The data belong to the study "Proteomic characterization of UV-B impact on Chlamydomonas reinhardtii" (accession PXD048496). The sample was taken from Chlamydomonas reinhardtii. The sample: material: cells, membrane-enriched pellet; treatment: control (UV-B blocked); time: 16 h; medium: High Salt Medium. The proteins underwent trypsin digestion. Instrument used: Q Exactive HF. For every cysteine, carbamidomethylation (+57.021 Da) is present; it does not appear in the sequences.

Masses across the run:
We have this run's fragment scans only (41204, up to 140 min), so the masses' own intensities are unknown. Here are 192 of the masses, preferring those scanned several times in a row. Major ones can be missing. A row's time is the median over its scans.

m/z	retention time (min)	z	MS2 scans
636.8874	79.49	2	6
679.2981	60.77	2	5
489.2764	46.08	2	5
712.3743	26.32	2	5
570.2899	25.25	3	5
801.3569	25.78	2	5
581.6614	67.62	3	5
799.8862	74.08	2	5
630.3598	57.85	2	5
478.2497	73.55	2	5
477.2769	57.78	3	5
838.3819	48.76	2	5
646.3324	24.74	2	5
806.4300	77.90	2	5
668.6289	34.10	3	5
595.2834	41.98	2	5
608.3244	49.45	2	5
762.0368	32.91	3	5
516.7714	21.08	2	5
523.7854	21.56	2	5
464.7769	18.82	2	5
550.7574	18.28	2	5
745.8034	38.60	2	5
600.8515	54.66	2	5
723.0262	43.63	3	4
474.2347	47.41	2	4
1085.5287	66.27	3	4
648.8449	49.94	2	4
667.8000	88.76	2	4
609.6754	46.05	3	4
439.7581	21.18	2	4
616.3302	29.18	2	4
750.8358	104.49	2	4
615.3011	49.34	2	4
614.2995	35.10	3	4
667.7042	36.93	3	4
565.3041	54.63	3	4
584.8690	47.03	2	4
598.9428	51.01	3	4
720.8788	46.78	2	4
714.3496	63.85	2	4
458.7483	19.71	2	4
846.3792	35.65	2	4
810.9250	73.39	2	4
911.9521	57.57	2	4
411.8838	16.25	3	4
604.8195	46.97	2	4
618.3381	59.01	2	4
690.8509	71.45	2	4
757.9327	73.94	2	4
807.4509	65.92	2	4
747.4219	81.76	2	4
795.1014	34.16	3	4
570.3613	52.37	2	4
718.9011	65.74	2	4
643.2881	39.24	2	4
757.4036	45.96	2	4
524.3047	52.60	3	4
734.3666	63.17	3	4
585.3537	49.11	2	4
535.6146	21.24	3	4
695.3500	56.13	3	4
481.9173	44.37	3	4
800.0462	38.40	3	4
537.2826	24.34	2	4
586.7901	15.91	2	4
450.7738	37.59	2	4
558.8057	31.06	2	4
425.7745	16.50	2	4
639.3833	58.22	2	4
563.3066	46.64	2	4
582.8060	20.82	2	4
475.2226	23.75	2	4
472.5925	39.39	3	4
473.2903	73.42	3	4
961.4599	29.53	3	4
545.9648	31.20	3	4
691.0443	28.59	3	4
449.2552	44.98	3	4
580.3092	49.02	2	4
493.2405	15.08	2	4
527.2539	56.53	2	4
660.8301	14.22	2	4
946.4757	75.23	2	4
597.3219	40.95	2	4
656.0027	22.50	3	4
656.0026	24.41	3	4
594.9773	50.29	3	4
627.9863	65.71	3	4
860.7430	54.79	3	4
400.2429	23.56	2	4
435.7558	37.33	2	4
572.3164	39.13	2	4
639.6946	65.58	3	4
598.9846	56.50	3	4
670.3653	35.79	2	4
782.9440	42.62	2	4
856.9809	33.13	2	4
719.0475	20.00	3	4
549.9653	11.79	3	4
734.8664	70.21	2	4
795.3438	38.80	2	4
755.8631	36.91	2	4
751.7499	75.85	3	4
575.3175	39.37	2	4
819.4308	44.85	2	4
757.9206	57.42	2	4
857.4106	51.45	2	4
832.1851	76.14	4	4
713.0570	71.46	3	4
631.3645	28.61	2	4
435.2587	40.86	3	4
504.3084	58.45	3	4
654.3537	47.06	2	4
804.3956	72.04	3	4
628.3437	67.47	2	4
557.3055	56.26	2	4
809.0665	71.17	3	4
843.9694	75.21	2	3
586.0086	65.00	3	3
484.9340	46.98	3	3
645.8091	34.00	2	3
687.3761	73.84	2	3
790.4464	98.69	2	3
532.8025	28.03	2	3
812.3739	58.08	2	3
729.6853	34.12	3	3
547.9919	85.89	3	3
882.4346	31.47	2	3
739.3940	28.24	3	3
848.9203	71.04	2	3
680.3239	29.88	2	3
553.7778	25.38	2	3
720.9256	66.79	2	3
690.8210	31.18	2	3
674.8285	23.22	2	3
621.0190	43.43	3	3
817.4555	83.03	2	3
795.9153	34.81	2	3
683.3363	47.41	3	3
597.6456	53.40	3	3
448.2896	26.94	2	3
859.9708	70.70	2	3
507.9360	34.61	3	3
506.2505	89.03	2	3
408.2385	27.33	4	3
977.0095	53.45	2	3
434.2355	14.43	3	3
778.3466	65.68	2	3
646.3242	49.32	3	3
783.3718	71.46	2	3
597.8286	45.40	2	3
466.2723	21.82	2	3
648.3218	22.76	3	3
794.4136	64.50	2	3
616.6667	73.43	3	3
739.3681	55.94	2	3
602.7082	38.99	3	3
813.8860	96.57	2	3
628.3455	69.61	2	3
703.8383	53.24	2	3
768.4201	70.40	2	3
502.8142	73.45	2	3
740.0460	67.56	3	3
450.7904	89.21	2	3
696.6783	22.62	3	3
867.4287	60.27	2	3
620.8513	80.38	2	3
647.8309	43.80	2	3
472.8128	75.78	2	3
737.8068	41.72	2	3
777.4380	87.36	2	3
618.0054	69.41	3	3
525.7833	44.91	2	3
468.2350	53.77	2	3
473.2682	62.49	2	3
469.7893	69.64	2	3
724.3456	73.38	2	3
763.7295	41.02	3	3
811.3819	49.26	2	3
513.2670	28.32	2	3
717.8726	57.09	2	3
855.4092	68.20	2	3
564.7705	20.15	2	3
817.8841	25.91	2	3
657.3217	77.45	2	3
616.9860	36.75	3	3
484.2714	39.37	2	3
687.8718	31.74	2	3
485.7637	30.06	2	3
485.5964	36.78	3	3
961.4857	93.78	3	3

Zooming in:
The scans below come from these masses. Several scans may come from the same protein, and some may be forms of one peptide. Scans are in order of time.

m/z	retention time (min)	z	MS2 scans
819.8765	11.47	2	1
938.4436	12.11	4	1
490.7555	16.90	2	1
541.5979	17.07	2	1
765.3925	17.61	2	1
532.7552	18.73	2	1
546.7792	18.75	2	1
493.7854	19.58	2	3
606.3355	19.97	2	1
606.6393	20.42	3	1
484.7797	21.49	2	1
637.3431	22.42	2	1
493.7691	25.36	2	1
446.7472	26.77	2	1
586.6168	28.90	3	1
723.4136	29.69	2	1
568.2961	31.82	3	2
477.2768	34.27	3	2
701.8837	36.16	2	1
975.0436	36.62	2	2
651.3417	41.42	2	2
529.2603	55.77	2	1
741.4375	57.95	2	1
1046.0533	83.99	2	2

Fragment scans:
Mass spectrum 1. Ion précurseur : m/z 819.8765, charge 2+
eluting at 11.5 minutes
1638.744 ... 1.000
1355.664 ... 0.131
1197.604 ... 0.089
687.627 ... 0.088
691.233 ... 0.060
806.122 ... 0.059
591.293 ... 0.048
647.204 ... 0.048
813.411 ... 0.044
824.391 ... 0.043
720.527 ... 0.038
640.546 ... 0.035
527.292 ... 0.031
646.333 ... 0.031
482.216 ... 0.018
Labelled peaks:
y5: 527.292
y12: 1197.604
y14: 1355.664
precursor: 1638.744
Possible peptides: {"[Gln->pyro-Glu]-QGDSAPGSGSERPPTGR": 0.60}
Source protein: BAT2 N-terminal domain-containing protein (CHLRE_01g013600v5, A0A2K3E5P4), if the peptide is right

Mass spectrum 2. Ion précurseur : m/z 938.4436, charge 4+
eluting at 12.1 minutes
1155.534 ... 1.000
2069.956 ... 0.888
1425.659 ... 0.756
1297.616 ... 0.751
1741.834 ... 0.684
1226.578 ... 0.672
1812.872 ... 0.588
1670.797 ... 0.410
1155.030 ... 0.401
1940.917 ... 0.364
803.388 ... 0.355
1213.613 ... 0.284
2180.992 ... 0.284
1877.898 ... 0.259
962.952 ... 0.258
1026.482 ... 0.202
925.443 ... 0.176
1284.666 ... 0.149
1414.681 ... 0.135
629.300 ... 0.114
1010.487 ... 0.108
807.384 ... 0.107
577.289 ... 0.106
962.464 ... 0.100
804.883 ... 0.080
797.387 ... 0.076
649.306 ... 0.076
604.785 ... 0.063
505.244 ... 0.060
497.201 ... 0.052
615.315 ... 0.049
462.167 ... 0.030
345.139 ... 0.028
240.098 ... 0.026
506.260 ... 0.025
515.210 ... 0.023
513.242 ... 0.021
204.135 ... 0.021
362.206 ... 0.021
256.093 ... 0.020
Labelled peaks:
y2: 204.135
y4: 362.206
y6: 506.260
y7: 577.289
y9: 803.388
y13: 1213.613
y14: 1284.666
y17(2+): 807.384
y18: 1670.797
y19: 1741.834
y20: 1812.872
y21: 1940.917
y22: 2069.956
b4: 345.139
b6: 629.300
b8: 797.387
b9: 925.443
b10: 1026.482
b11: 1155.534
b12: 1226.578
b13: 1297.616
b13(2+): 649.306
b14: 1425.659
y21-NH3(2+): 962.464
y23-NH3: 2180.992
y24-NH3(2+): 1155.030
b3-H2O: 256.093
b10-NH3(2+): 505.244
b12-H2O(2+): 604.785
Possible peptides: {"DTGAQRPAQTEAAQQQEQAAGAEEAGPKQPEAGSSAGK": 0.99}
Source protein: BAT2 N-terminal domain-containing protein (CHLRE_01g013600v5, A0A2K3E5P4)

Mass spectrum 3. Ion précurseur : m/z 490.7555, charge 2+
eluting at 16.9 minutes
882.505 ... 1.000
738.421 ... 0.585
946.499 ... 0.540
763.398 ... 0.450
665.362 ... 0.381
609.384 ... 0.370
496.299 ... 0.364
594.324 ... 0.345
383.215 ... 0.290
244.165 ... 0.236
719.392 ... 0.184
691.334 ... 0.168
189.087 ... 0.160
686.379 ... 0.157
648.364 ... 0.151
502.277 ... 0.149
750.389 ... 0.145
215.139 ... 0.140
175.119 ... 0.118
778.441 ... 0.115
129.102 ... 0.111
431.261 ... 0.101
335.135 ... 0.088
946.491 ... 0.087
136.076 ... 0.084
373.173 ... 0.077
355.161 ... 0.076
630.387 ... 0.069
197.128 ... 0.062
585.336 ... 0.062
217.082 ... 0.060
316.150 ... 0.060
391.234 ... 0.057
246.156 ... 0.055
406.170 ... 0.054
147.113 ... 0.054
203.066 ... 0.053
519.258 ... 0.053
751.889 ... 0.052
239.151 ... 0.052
Labelled peaks:
y1: 147.113
y4: 431.261
y5: 594.324
y6: 665.362
y7: 778.441
b2: 203.066
b3: 316.150
y1-H2O: 129.102
immonium Y: 136.076
Possible peptides: {"SDLAYGNLK": 0.99}
Source protein: DNA-directed RNA polymerase (rpoA, A0A218N9C3)

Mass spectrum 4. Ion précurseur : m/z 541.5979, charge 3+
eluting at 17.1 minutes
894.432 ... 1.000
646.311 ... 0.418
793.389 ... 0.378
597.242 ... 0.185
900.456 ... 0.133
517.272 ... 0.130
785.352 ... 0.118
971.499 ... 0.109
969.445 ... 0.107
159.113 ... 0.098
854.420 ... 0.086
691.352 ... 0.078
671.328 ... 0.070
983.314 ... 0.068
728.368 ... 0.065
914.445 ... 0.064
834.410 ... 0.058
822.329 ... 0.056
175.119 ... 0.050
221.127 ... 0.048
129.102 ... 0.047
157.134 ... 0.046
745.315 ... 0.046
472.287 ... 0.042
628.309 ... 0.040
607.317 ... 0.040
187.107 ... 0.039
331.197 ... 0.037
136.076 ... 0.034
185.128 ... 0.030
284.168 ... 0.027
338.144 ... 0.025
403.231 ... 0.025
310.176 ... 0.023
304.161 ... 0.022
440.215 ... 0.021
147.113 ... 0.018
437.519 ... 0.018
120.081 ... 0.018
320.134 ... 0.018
Labelled peaks:
y1: 175.119
y2: 304.161
b4: 517.272
b5: 646.311
b5-H2O: 628.309
Possible peptides: {"KM[Oxidation]QLENTQTTQER": 0.35}
Source protein: Intraflagellar transport protein 74 (IFT74, Q6RCE1), if the peptide is right

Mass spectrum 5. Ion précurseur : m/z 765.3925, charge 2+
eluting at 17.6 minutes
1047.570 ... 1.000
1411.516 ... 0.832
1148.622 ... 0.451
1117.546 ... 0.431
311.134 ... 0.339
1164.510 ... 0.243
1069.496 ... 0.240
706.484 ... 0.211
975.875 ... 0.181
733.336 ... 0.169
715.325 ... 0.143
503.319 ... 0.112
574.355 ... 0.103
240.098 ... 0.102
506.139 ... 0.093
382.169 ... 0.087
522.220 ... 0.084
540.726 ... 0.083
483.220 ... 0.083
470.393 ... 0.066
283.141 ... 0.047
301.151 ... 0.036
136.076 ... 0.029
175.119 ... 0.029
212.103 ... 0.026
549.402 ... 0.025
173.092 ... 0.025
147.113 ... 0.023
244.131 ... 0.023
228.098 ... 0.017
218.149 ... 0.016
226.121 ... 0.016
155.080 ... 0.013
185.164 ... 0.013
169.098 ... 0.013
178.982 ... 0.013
Labelled peaks:
y1: 147.113
y4: 503.319
y5: 574.355
y10: 1047.570
y11: 1148.622
b2: 240.098
b3: 311.134
b4: 382.169
b5: 483.220
a2: 212.103
a3: 283.141
internal AT-H2O: 155.080
internal AT: 173.092
internal AAT-H2O: 226.121
internal AAT: 244.131
internal AATG: 301.151
Possible peptides: {"[Gln->pyro-Glu]-QQAATGSESLADLKK": 0.99}
Source protein: LsmAD domain-containing protein (CHLRE_01g063997v5, A0A2K3E8H7)

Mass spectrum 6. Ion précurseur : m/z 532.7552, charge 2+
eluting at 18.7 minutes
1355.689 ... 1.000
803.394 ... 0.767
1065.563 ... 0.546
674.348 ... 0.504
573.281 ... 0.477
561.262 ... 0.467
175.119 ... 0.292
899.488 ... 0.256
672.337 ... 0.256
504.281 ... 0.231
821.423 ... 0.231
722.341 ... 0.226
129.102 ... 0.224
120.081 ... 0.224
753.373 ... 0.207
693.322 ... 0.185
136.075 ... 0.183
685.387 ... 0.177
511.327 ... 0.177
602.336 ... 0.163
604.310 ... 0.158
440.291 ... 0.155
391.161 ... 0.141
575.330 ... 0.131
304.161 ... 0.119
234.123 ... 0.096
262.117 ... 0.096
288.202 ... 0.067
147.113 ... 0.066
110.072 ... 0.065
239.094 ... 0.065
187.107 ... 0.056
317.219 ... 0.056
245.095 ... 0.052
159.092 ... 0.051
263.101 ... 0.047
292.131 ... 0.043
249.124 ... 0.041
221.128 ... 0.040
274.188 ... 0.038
Labelled peaks:
y1: 175.119
y2: 304.161
y6: 674.348
y7: 803.394
b2: 262.117
b3: 391.161
b5: 561.262
b2-NH3: 245.095
a2: 234.123
immonium F: 120.081
Possible peptides: {"NFELGAEER": 0.99}
Source protein: valine--tRNA ligase (CHLRE_07g350500v5, A0A2K3DL88)

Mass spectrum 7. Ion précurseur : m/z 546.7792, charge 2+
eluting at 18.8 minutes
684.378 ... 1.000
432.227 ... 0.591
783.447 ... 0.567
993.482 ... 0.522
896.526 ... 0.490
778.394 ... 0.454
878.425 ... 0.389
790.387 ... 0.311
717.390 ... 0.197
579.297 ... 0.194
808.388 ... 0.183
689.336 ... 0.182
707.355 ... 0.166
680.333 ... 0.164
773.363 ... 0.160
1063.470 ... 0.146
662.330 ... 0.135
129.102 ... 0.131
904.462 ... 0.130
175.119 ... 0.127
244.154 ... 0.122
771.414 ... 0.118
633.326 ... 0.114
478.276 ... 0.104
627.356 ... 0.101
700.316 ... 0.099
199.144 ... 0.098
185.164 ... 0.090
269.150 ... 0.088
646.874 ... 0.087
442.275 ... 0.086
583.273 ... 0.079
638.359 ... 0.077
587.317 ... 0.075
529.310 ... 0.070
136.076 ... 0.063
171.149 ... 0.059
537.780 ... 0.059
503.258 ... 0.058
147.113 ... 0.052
Labelled peaks:
y1: 147.113
y4: 432.227
y5: 579.297
y6: 707.355
y7: 778.394
y10: 993.482
a2: 129.102
precursor-H2O(2+): 537.780
Possible peptides: {"VGSAAQFPGMK": 0.99}
Source protein: ATP synthase subunit alpha (atpA, Q96550)

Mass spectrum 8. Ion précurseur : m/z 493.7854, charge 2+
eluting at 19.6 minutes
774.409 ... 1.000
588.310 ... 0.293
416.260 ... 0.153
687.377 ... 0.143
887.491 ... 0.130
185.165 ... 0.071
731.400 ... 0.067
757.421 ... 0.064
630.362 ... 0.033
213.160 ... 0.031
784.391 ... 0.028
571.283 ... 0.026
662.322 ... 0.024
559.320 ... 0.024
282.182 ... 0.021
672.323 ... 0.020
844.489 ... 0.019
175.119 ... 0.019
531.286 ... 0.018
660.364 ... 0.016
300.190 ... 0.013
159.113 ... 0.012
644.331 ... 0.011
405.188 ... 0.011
Labelled peaks:
y1: 175.119
y4: 416.260
y5: 531.286
y6: 588.310
y7: 687.377
y8: 774.409
y9: 887.491
b2: 213.160
b3: 300.190
y6-NH3: 571.283
b3-H2O: 282.182
a2: 185.165
Possible peptides: {"VLSVGDGIAR": 0.99}
Source protein: ATP synthase subunit alpha (atpA, Q96550)

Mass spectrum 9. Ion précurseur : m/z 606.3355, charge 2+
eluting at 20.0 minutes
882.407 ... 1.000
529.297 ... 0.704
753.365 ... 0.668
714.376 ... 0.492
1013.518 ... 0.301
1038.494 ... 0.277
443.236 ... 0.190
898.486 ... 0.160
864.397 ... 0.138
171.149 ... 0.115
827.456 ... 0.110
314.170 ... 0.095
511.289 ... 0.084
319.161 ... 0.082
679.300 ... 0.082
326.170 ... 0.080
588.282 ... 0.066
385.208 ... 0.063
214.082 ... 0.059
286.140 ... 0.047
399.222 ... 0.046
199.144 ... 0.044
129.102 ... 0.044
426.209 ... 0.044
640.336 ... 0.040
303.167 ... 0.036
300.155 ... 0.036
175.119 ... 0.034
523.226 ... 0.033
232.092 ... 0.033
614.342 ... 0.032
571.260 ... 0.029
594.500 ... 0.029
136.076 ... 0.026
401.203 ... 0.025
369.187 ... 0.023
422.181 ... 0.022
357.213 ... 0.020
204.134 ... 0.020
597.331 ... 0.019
Labelled peaks:
y2: 204.134
y3: 319.161
y5: 529.297
y7: 714.376
y8: 827.456
y10: 1013.518
b2: 199.144
b3: 314.170
b4: 385.208
y1-H2O: 129.102
y5-H2O: 511.289
a2: 171.149
a4: 357.213
precursor-H2O(2+): 597.331
internal VDA: 286.140
internal DAL: 300.155
internal PID: 326.170
internal VDAL: 399.222
Possible peptides: {"VVDALGQPIDGK": 0.99}
Source protein: ATP synthase subunit alpha (atpA, Q96550)
Likely also present: SSGVEFYGPNR, charge 2, m/z 606.78; its peaks: y1 175.119, b3 232.092, y4 443.236, y6 753.365, y7 882.407, y9 1038.494

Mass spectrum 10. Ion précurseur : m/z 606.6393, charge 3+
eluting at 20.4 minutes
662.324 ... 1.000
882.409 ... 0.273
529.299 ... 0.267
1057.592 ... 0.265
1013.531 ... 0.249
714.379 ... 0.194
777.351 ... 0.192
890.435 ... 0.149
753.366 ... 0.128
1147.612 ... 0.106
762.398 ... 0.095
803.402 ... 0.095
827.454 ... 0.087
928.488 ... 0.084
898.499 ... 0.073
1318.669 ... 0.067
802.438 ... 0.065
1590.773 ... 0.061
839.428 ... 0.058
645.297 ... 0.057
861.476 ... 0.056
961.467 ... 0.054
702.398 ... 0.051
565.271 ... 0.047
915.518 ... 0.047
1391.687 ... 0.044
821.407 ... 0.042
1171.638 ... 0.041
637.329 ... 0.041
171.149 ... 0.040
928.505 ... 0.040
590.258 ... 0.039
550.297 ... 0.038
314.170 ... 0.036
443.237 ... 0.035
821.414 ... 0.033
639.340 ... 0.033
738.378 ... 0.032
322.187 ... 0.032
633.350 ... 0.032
Labelled peaks:
y2: 322.187
y4: 565.271
y5: 662.324
y6: 777.351
y7: 890.435
y8: 961.467
y5-NH3: 645.297
b6-H2O: 550.297
b7-H2O: 637.329
b8-H2O: 738.378
b9-H2O: 839.428
Possible peptides: {"EAAKPASTTALDPNEFR": 0.90}
Source protein: FAD-binding FR-type domain-containing protein (CHLRE_11g481126v5, A0A2K3D8R9)

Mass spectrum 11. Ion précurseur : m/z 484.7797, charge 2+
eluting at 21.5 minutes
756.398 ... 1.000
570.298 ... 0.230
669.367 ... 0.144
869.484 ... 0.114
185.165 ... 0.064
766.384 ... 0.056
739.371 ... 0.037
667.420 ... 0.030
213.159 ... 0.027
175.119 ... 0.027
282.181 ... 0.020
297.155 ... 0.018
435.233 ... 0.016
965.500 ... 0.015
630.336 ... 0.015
Compared with scan 8, the neutral mass is about 18.01 Da lighter. The peaks in common include scan 8's b2 and y1. Shifted by that mass: scan 8's y6 to 570.298, y7 to 669.367, y8 to 756.398, y9 to 869.484.
Labelled peaks:
y1: 175.119
y6: 570.298
y7: 669.367
y8: 756.398
y9: 869.484
b2: 213.159
y8-NH3: 739.371
b3-H2O: 282.181
a2: 185.165
Possible peptides: {"VLSVGD[Dehydrated]GIAR": 0.85}
Source protein: ATP synthase subunit alpha (atpA, Q96550)

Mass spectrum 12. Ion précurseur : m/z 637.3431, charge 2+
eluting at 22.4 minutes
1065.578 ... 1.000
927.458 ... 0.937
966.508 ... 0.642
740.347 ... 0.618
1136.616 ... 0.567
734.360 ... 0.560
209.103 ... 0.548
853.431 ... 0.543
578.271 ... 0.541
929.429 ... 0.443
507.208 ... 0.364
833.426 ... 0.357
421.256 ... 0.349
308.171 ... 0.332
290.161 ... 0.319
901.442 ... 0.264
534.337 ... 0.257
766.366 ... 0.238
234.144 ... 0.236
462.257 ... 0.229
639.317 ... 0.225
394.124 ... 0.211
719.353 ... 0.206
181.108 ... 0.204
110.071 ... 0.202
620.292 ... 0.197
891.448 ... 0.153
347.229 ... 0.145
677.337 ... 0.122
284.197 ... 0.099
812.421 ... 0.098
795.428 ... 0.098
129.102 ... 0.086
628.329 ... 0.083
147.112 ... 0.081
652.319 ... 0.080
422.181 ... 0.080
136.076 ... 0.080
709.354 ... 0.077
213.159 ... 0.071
Labelled peaks:
y1: 147.112
y2: 234.144
y3: 347.229
y4: 462.257
y6: 740.347
y7: 853.431
y8: 966.508
y9: 1065.578
y10: 1136.616
b2: 209.103
b3: 308.171
b4: 421.256
b5: 534.337
b7: 812.421
b8: 927.458
y1-H2O: 129.102
b3-H2O: 290.161
a2: 181.108
precursor-H2O(2+): 628.329
internal VI: 213.159
internal AVI: 284.197
internal YDD: 394.124
internal IYDD: 507.208
immonium H: 110.071
immonium Y: 136.076
Possible peptides: {"HAVIIYDDLSK": 0.99}
Source protein: ATP synthase subunit alpha (atpA, Q96550)
Likely also present: GVVHCVGGYM[Oxidation]VGVGVSCR, charge 3, m/z 636.97; its peaks: y3 422.181, y5 578.271, b6 652.319, y6 677.337, y7 734.360, b8 766.366, y8 833.426, b9 929.429

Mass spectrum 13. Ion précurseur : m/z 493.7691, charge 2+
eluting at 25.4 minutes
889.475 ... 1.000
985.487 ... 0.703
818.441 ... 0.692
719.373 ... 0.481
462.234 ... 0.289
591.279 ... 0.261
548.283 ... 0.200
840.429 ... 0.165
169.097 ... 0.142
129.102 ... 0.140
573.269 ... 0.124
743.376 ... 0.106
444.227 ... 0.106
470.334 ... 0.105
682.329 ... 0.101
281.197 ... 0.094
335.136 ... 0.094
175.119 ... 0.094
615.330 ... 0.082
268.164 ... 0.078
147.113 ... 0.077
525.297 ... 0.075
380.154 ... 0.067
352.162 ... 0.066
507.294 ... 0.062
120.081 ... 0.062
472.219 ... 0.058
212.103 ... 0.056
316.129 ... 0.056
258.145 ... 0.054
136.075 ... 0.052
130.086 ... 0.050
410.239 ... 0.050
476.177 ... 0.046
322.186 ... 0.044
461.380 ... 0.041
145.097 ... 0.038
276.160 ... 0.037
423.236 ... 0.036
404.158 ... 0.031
Labelled peaks:
y1: 147.113
y2: 276.160
y3: 462.234
y4: 591.279
y5: 719.373
y6: 818.441
y7: 889.475
b2: 169.097
b3: 268.164
b5: 525.297
b7: 840.429
y1-H2O: 129.102
y1-NH3: 130.086
y2-H2O: 258.145
y3-H2O: 444.227
y4-H2O: 573.269
b5-H2O: 507.294
internal EW: 316.129
Possible peptides: {"PAVKEWEK": 0.99}
Source protein: ATP synthase subunit alpha (atpA, Q96550)

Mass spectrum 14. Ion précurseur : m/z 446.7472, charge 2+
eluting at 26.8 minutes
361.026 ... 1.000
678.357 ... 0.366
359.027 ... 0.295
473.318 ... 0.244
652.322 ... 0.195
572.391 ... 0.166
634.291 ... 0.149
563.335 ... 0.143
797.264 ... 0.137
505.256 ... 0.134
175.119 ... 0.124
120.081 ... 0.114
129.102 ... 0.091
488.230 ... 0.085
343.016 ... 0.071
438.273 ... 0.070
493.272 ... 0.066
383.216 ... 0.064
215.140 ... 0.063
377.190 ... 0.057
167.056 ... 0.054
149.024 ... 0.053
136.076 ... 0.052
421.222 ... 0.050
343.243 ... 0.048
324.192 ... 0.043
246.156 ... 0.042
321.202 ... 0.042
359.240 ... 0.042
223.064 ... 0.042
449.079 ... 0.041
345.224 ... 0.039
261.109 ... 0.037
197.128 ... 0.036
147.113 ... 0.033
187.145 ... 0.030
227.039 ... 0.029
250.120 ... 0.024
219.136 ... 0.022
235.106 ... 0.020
Labelled peaks:
y1: 175.119
y2: 246.156
y3: 359.240
y5: 563.335
y6: 678.357
b2: 215.140
b2-H2O: 197.128
a2: 187.145
immonium F: 120.081
Possible peptides: {"ITDFGLAR": 0.30, "LTDFGLAR": 0.30, "LTDFGIAR": 0.30}
Leucine and isoleucine cannot be told apart here.
Source protein: Protein kinase domain-containing protein (CHLRE_09g404050v5, A0A2K3DCL3)

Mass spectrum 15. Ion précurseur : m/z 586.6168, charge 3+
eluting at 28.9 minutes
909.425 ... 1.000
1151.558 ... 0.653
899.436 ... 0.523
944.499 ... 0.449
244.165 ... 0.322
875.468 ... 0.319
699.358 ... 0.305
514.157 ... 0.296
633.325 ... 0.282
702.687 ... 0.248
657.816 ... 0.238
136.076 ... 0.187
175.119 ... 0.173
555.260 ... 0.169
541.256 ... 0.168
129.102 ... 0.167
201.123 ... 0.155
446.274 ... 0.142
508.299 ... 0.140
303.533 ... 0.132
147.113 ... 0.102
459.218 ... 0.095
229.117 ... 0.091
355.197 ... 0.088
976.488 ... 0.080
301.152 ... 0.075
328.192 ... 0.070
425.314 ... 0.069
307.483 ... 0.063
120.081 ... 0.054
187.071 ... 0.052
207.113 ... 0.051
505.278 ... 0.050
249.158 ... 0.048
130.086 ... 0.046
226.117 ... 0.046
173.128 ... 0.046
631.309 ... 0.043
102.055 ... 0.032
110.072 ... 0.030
Labelled peaks:
y1: 175.119
y5: 633.325
y7: 909.425
y10: 1151.558
y11(2+): 657.816
immonium E: 102.055
immonium F: 120.081
immonium Y: 136.076
Possible peptides: {"GGESIYGGKFEDEITR": 0.90}
Source protein: Peptidyl-prolyl cis-trans isomerase (CHLRE_12g499400v5, A8JGI0)

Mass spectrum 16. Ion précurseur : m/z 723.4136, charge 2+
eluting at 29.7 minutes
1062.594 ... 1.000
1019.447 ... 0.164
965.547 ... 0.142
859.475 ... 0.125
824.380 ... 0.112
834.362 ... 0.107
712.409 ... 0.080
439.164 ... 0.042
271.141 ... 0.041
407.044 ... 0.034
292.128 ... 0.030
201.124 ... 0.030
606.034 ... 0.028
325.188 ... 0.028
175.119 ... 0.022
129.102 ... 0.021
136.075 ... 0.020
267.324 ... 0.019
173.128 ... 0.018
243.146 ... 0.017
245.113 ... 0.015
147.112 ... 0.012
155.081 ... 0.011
Labelled peaks:
y1: 175.119
y7: 712.409
y10: 965.547
y11: 1062.594
b4: 271.141
a4: 243.146
internal PG: 155.081
internal GPVA: 325.188
Possible peptides: {"GGGVLPGPVAPAQVAR": 0.90}
Source protein: Sphingomyelin phosphodiesterase 4 (CHLRE_06g278126v5, A0A2K3DNY6)

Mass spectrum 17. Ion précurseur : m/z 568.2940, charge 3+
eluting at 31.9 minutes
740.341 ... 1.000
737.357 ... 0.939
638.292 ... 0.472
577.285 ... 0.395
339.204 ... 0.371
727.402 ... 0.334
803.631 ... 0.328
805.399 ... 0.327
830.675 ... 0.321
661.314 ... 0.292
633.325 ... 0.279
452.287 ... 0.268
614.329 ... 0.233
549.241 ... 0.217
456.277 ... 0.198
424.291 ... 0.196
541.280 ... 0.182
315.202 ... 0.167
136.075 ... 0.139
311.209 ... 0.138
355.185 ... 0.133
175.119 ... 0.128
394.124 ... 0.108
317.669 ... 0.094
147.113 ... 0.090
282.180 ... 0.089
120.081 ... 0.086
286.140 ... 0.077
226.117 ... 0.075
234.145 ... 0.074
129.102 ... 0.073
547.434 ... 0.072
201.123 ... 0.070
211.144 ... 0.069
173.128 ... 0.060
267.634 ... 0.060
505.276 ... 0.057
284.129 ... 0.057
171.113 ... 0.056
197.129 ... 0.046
Compared with scan 12, this peptide measures about 429.19 Da heavier. Shared peaks include scan 12's y1, y2 and y6. Moved by the same mass: scan 12's b2 to 638.292 (b6 here), b3 to 737.357 (b7 here).
Labelled peaks:
y1: 147.113
y2: 234.145
y5: 577.285
y6: 740.341
b5(2+): 284.129
b6: 638.292
b7: 737.357
y1-H2O: 129.102
b5-H2O: 549.241
internal AV: 171.113
internal LS-CO: 173.128
internal LS: 201.123
internal YDD: 394.124
immonium Y: 136.075
Possible peptides: {"[Formyl]-DTGKHAVIIYDDLSK": 0.80}
Source protein: ATP synthase subunit alpha (atpA, Q96550), if the peptide is right

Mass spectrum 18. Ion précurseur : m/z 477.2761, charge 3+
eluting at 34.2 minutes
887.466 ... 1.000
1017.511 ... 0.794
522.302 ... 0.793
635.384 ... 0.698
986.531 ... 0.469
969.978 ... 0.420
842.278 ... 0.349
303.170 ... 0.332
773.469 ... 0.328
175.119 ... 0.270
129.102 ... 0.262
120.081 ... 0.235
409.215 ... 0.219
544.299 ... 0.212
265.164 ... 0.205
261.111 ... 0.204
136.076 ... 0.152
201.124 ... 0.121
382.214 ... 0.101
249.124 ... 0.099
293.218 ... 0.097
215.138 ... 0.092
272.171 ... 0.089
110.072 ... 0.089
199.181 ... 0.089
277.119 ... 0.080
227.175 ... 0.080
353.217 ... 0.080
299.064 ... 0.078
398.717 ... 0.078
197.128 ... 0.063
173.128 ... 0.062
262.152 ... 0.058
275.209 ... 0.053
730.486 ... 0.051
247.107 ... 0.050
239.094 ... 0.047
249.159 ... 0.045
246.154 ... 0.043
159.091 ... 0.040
Labelled peaks:
y1: 175.119
y2: 262.152
y3: 409.215
y4: 522.302
y5: 635.384
y7: 887.466
y8: 986.531
y9(2+): 544.299
internal TV-CO: 173.128
internal LT-H2O: 197.128
internal LL-CO: 199.181
internal TV: 201.124
internal LT: 215.138
internal LL: 227.175
immonium H: 110.072
immonium F: 120.081
Possible peptides: {"KLTTVDHLLFSR": 0.99}
Source protein: Phytoene dehydrogenase (PDS, Q6J213)

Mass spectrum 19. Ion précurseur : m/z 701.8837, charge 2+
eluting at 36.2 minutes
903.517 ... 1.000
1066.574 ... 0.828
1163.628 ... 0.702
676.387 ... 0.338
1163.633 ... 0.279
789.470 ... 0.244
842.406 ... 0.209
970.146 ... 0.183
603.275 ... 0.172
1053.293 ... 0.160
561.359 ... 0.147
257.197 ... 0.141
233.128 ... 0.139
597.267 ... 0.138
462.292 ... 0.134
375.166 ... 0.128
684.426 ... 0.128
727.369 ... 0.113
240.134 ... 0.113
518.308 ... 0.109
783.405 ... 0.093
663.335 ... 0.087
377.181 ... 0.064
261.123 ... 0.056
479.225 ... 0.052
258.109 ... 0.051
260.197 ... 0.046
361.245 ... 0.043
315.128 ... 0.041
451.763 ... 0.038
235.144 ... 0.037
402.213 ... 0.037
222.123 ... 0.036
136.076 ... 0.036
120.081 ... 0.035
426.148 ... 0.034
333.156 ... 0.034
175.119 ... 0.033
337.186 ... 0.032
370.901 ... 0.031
Labelled peaks:
y2: 260.197
y3: 361.245
y4: 462.292
y5: 561.359
y6: 676.387
y7: 789.470
y8: 903.517
y9: 1066.574
y10: 1163.633
b2: 240.134
b3: 337.186
b6: 727.369
b7: 842.406
b2-H2O: 222.123
b5-NH3: 597.267
internal PY-CO: 233.128
internal PY: 261.123
internal PYN: 375.166
internal PYNLD: 603.275
immonium Y: 136.076
Possible peptides: {"[Gln->pyro-Glu]-QKPYNLDVTTLK": 0.99}
Source protein: DNA-directed RNA polymerase (rpoA, A0A218N9C3)

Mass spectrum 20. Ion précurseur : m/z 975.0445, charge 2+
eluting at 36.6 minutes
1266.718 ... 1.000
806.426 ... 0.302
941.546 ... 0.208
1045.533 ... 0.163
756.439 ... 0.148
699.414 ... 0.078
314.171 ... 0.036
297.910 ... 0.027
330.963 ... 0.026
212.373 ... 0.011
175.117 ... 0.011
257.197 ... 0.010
Relative to scan 9, this peptide measures about 737.42 Da heavier. Shared peaks include that scan's b3. Shifted by that mass: that scan's y2 to 941.546 (y9 here), y5 to 1266.718 (y12 here).
Labelled peaks:
y1: 175.117
y6: 699.414
y7: 756.439
y9: 941.546
y12: 1266.718
b3: 314.171
Possible peptides: {"VVDALGQPIDGKGPLTNVR": 0.90}
Source protein: ATP synthase subunit alpha (atpA, Q96550)

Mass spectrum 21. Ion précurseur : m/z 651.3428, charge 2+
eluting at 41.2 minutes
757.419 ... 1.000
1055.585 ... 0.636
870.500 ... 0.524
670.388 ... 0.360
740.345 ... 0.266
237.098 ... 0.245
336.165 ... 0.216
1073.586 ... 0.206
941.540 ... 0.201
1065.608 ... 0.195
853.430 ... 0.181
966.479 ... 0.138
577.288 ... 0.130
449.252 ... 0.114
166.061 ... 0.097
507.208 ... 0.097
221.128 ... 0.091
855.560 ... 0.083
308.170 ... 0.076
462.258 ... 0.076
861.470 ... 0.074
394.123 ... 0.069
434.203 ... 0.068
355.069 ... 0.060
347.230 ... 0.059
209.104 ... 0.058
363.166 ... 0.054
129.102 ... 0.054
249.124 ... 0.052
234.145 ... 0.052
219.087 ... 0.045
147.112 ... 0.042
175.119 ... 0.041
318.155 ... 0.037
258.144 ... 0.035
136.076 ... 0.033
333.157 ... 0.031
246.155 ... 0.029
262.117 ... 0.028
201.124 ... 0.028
Relative to scan 12, this peptide measures about 28.00 Da heavier. The peaks in common include scan 12's y1, y2, y3, y4, y6 and y7. Shifted by that mass: scan 12's b2 to 237.098, b3 to 336.165, b4 to 449.252.
Labelled peaks:
y1: 147.112
y2: 234.145
y3: 347.230
y4: 462.258
y5: 577.288
y6: 740.345
y7: 853.430
b1: 166.061
b2: 237.098
b3: 336.165
b4: 449.252
y1-H2O: 129.102
b2-H2O: 219.087
b3-H2O: 318.155
a2: 209.104
a3: 308.170
internal YDD: 394.123
internal IYDD: 507.208
immonium Y: 136.076
Possible peptides: {"[Formyl]-HAVIIYDDLSK": 0.85}
Source protein: ATP synthase subunit alpha (atpA, Q96550)

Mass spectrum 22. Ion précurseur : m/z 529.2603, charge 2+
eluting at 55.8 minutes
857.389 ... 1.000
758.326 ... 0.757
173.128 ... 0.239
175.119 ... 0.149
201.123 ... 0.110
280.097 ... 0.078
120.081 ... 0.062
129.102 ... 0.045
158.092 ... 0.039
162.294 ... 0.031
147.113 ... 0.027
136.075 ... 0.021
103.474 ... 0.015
Labelled peaks:
y1: 175.119
y5: 758.326
y6: 857.389
b2: 201.123
y1-NH3: 158.092
a2: 173.128
immonium F: 120.081
Possible peptides: {"SIVCEFFR": 0.90}
Source protein: C3H1-type domain-containing protein (CHLRE_01g014050v5, A0A2K3E5M6)

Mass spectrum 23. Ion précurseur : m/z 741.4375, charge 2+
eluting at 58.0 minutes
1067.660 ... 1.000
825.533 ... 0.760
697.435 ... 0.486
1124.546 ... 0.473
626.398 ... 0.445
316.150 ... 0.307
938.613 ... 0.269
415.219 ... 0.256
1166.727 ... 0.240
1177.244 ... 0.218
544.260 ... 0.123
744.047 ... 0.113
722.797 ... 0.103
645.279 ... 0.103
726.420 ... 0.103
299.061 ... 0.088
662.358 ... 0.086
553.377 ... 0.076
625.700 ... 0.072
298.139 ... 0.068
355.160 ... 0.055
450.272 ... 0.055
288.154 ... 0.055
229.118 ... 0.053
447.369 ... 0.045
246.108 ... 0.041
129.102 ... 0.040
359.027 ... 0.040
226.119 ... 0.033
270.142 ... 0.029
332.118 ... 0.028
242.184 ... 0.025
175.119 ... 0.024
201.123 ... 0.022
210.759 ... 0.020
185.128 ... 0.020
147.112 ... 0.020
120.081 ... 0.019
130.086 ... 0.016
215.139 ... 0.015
Labelled peaks:
y1: 175.119
y6: 626.398
y7: 697.435
y8: 825.533
y9: 938.613
y10: 1067.660
y11: 1166.727
b3: 316.150
b4: 415.219
b5: 544.260
b3-H2O: 298.139
a3: 288.154
internal IA: 185.128
internal SL: 201.123
internal APG: 226.119
internal VE: 229.118
Possible peptides: {"[Formyl]-SSLVEIKAPGIIAR": 0.85}
Source protein: ATP synthase subunit alpha (atpA, Q96550)

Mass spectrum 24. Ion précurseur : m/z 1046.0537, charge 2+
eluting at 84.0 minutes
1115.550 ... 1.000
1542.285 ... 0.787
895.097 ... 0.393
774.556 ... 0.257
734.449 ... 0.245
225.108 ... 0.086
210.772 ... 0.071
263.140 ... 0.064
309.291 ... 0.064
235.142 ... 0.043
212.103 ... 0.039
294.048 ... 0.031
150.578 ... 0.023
Labelled peaks:
y11: 1115.550
b2: 263.140
a2: 235.142
Possible peptides: {"VYLPNIYIPEGEGDALSLK": 0.60}
Source protein: DNA-directed RNA polymerase (rpoA, A0A218N9C3), if the peptide is right

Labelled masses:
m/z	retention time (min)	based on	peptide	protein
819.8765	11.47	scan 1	[Gln->pyro-Glu]-QGDSAPGSGSERPPTGR (uncertain)	BAT2 N-terminal domain-containing protein (A0A2K3E5P4), if the peptide is right
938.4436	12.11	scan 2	DTGAQRPAQTEAAQQQEQAAGAEEAGPKQPEAGSSAGK	BAT2 N-terminal domain-containing protein (A0A2K3E5P4)
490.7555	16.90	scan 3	SDLAYGNLK	rpoA
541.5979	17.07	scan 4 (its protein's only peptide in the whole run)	KM[Oxidation]QLENTQTTQER (only a guess)	IFT74, if the peptide is right (rests on one peptide)
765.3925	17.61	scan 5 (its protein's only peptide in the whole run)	[Gln->pyro-Glu]-QQAATGSESLADLKK	LsmAD domain-containing protein (A0A2K3E8H7) (rests on one peptide)
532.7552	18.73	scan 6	NFELGAEER	valine--tRNA ligase (A0A2K3DL88)
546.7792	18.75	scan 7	VGSAAQFPGMK	atpA
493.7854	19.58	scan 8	VLSVGDGIAR	atpA
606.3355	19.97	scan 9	VVDALGQPIDGK	atpA
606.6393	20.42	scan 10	EAAKPASTTALDPNEFR	FAD-binding FR-type domain-containing protein (A0A2K3D8R9)
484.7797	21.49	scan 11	VLSVGD[Dehydrated]GIAR	atpA
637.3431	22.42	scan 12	HAVIIYDDLSK	atpA
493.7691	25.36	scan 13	PAVKEWEK	atpA
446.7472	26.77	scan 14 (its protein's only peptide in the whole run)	ITDFGLAR (I or L uncertain)	Protein kinase domain-containing protein (A0A2K3DCL3) (rests on one peptide)
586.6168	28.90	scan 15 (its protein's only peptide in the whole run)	GGESIYGGKFEDEITR	Peptidyl-prolyl cis-trans isomerase (A8JGI0) (rests on one peptide)
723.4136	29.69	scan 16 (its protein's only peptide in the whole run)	GGGVLPGPVAPAQVAR	Sphingomyelin phosphodiesterase 4 (A0A2K3DNY6) (rests on one peptide)
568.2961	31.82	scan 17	[Formyl]-DTGKHAVIIYDDLSK (uncertain)	atpA, if the peptide is right
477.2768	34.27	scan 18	KLTTVDHLLFSR	PDS
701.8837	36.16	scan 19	[Gln->pyro-Glu]-QKPYNLDVTTLK	rpoA
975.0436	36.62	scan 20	VVDALGQPIDGKGPLTNVR	atpA
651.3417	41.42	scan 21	[Formyl]-HAVIIYDDLSK	atpA
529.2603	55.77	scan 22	SIVCEFFR	C3H1-type domain-containing protein (A0A2K3E5M6)
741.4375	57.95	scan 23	[Formyl]-SSLVEIKAPGIIAR	atpA
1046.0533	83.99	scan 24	VYLPNIYIPEGEGDALSLK (uncertain)	rpoA, if the peptide is right

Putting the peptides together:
- Scans 3 and 19: 2 peptides of DNA-directed RNA polymerase (rpoA, A0A218N9C3). These scans cover residues 177-188 and 603-611 of its 737 residues. Scan 24 may belong here too.
- Scans 7, 8, 9, 11, 12, 13, 20, 21 and 23: 7 peptides of ATP synthase subunit alpha (atpA, Q96550). These scans cover residues 75-82, 94-103, 170-202, 326-336 and 437-447 of its 569 residues. Scan 17 may belong here too.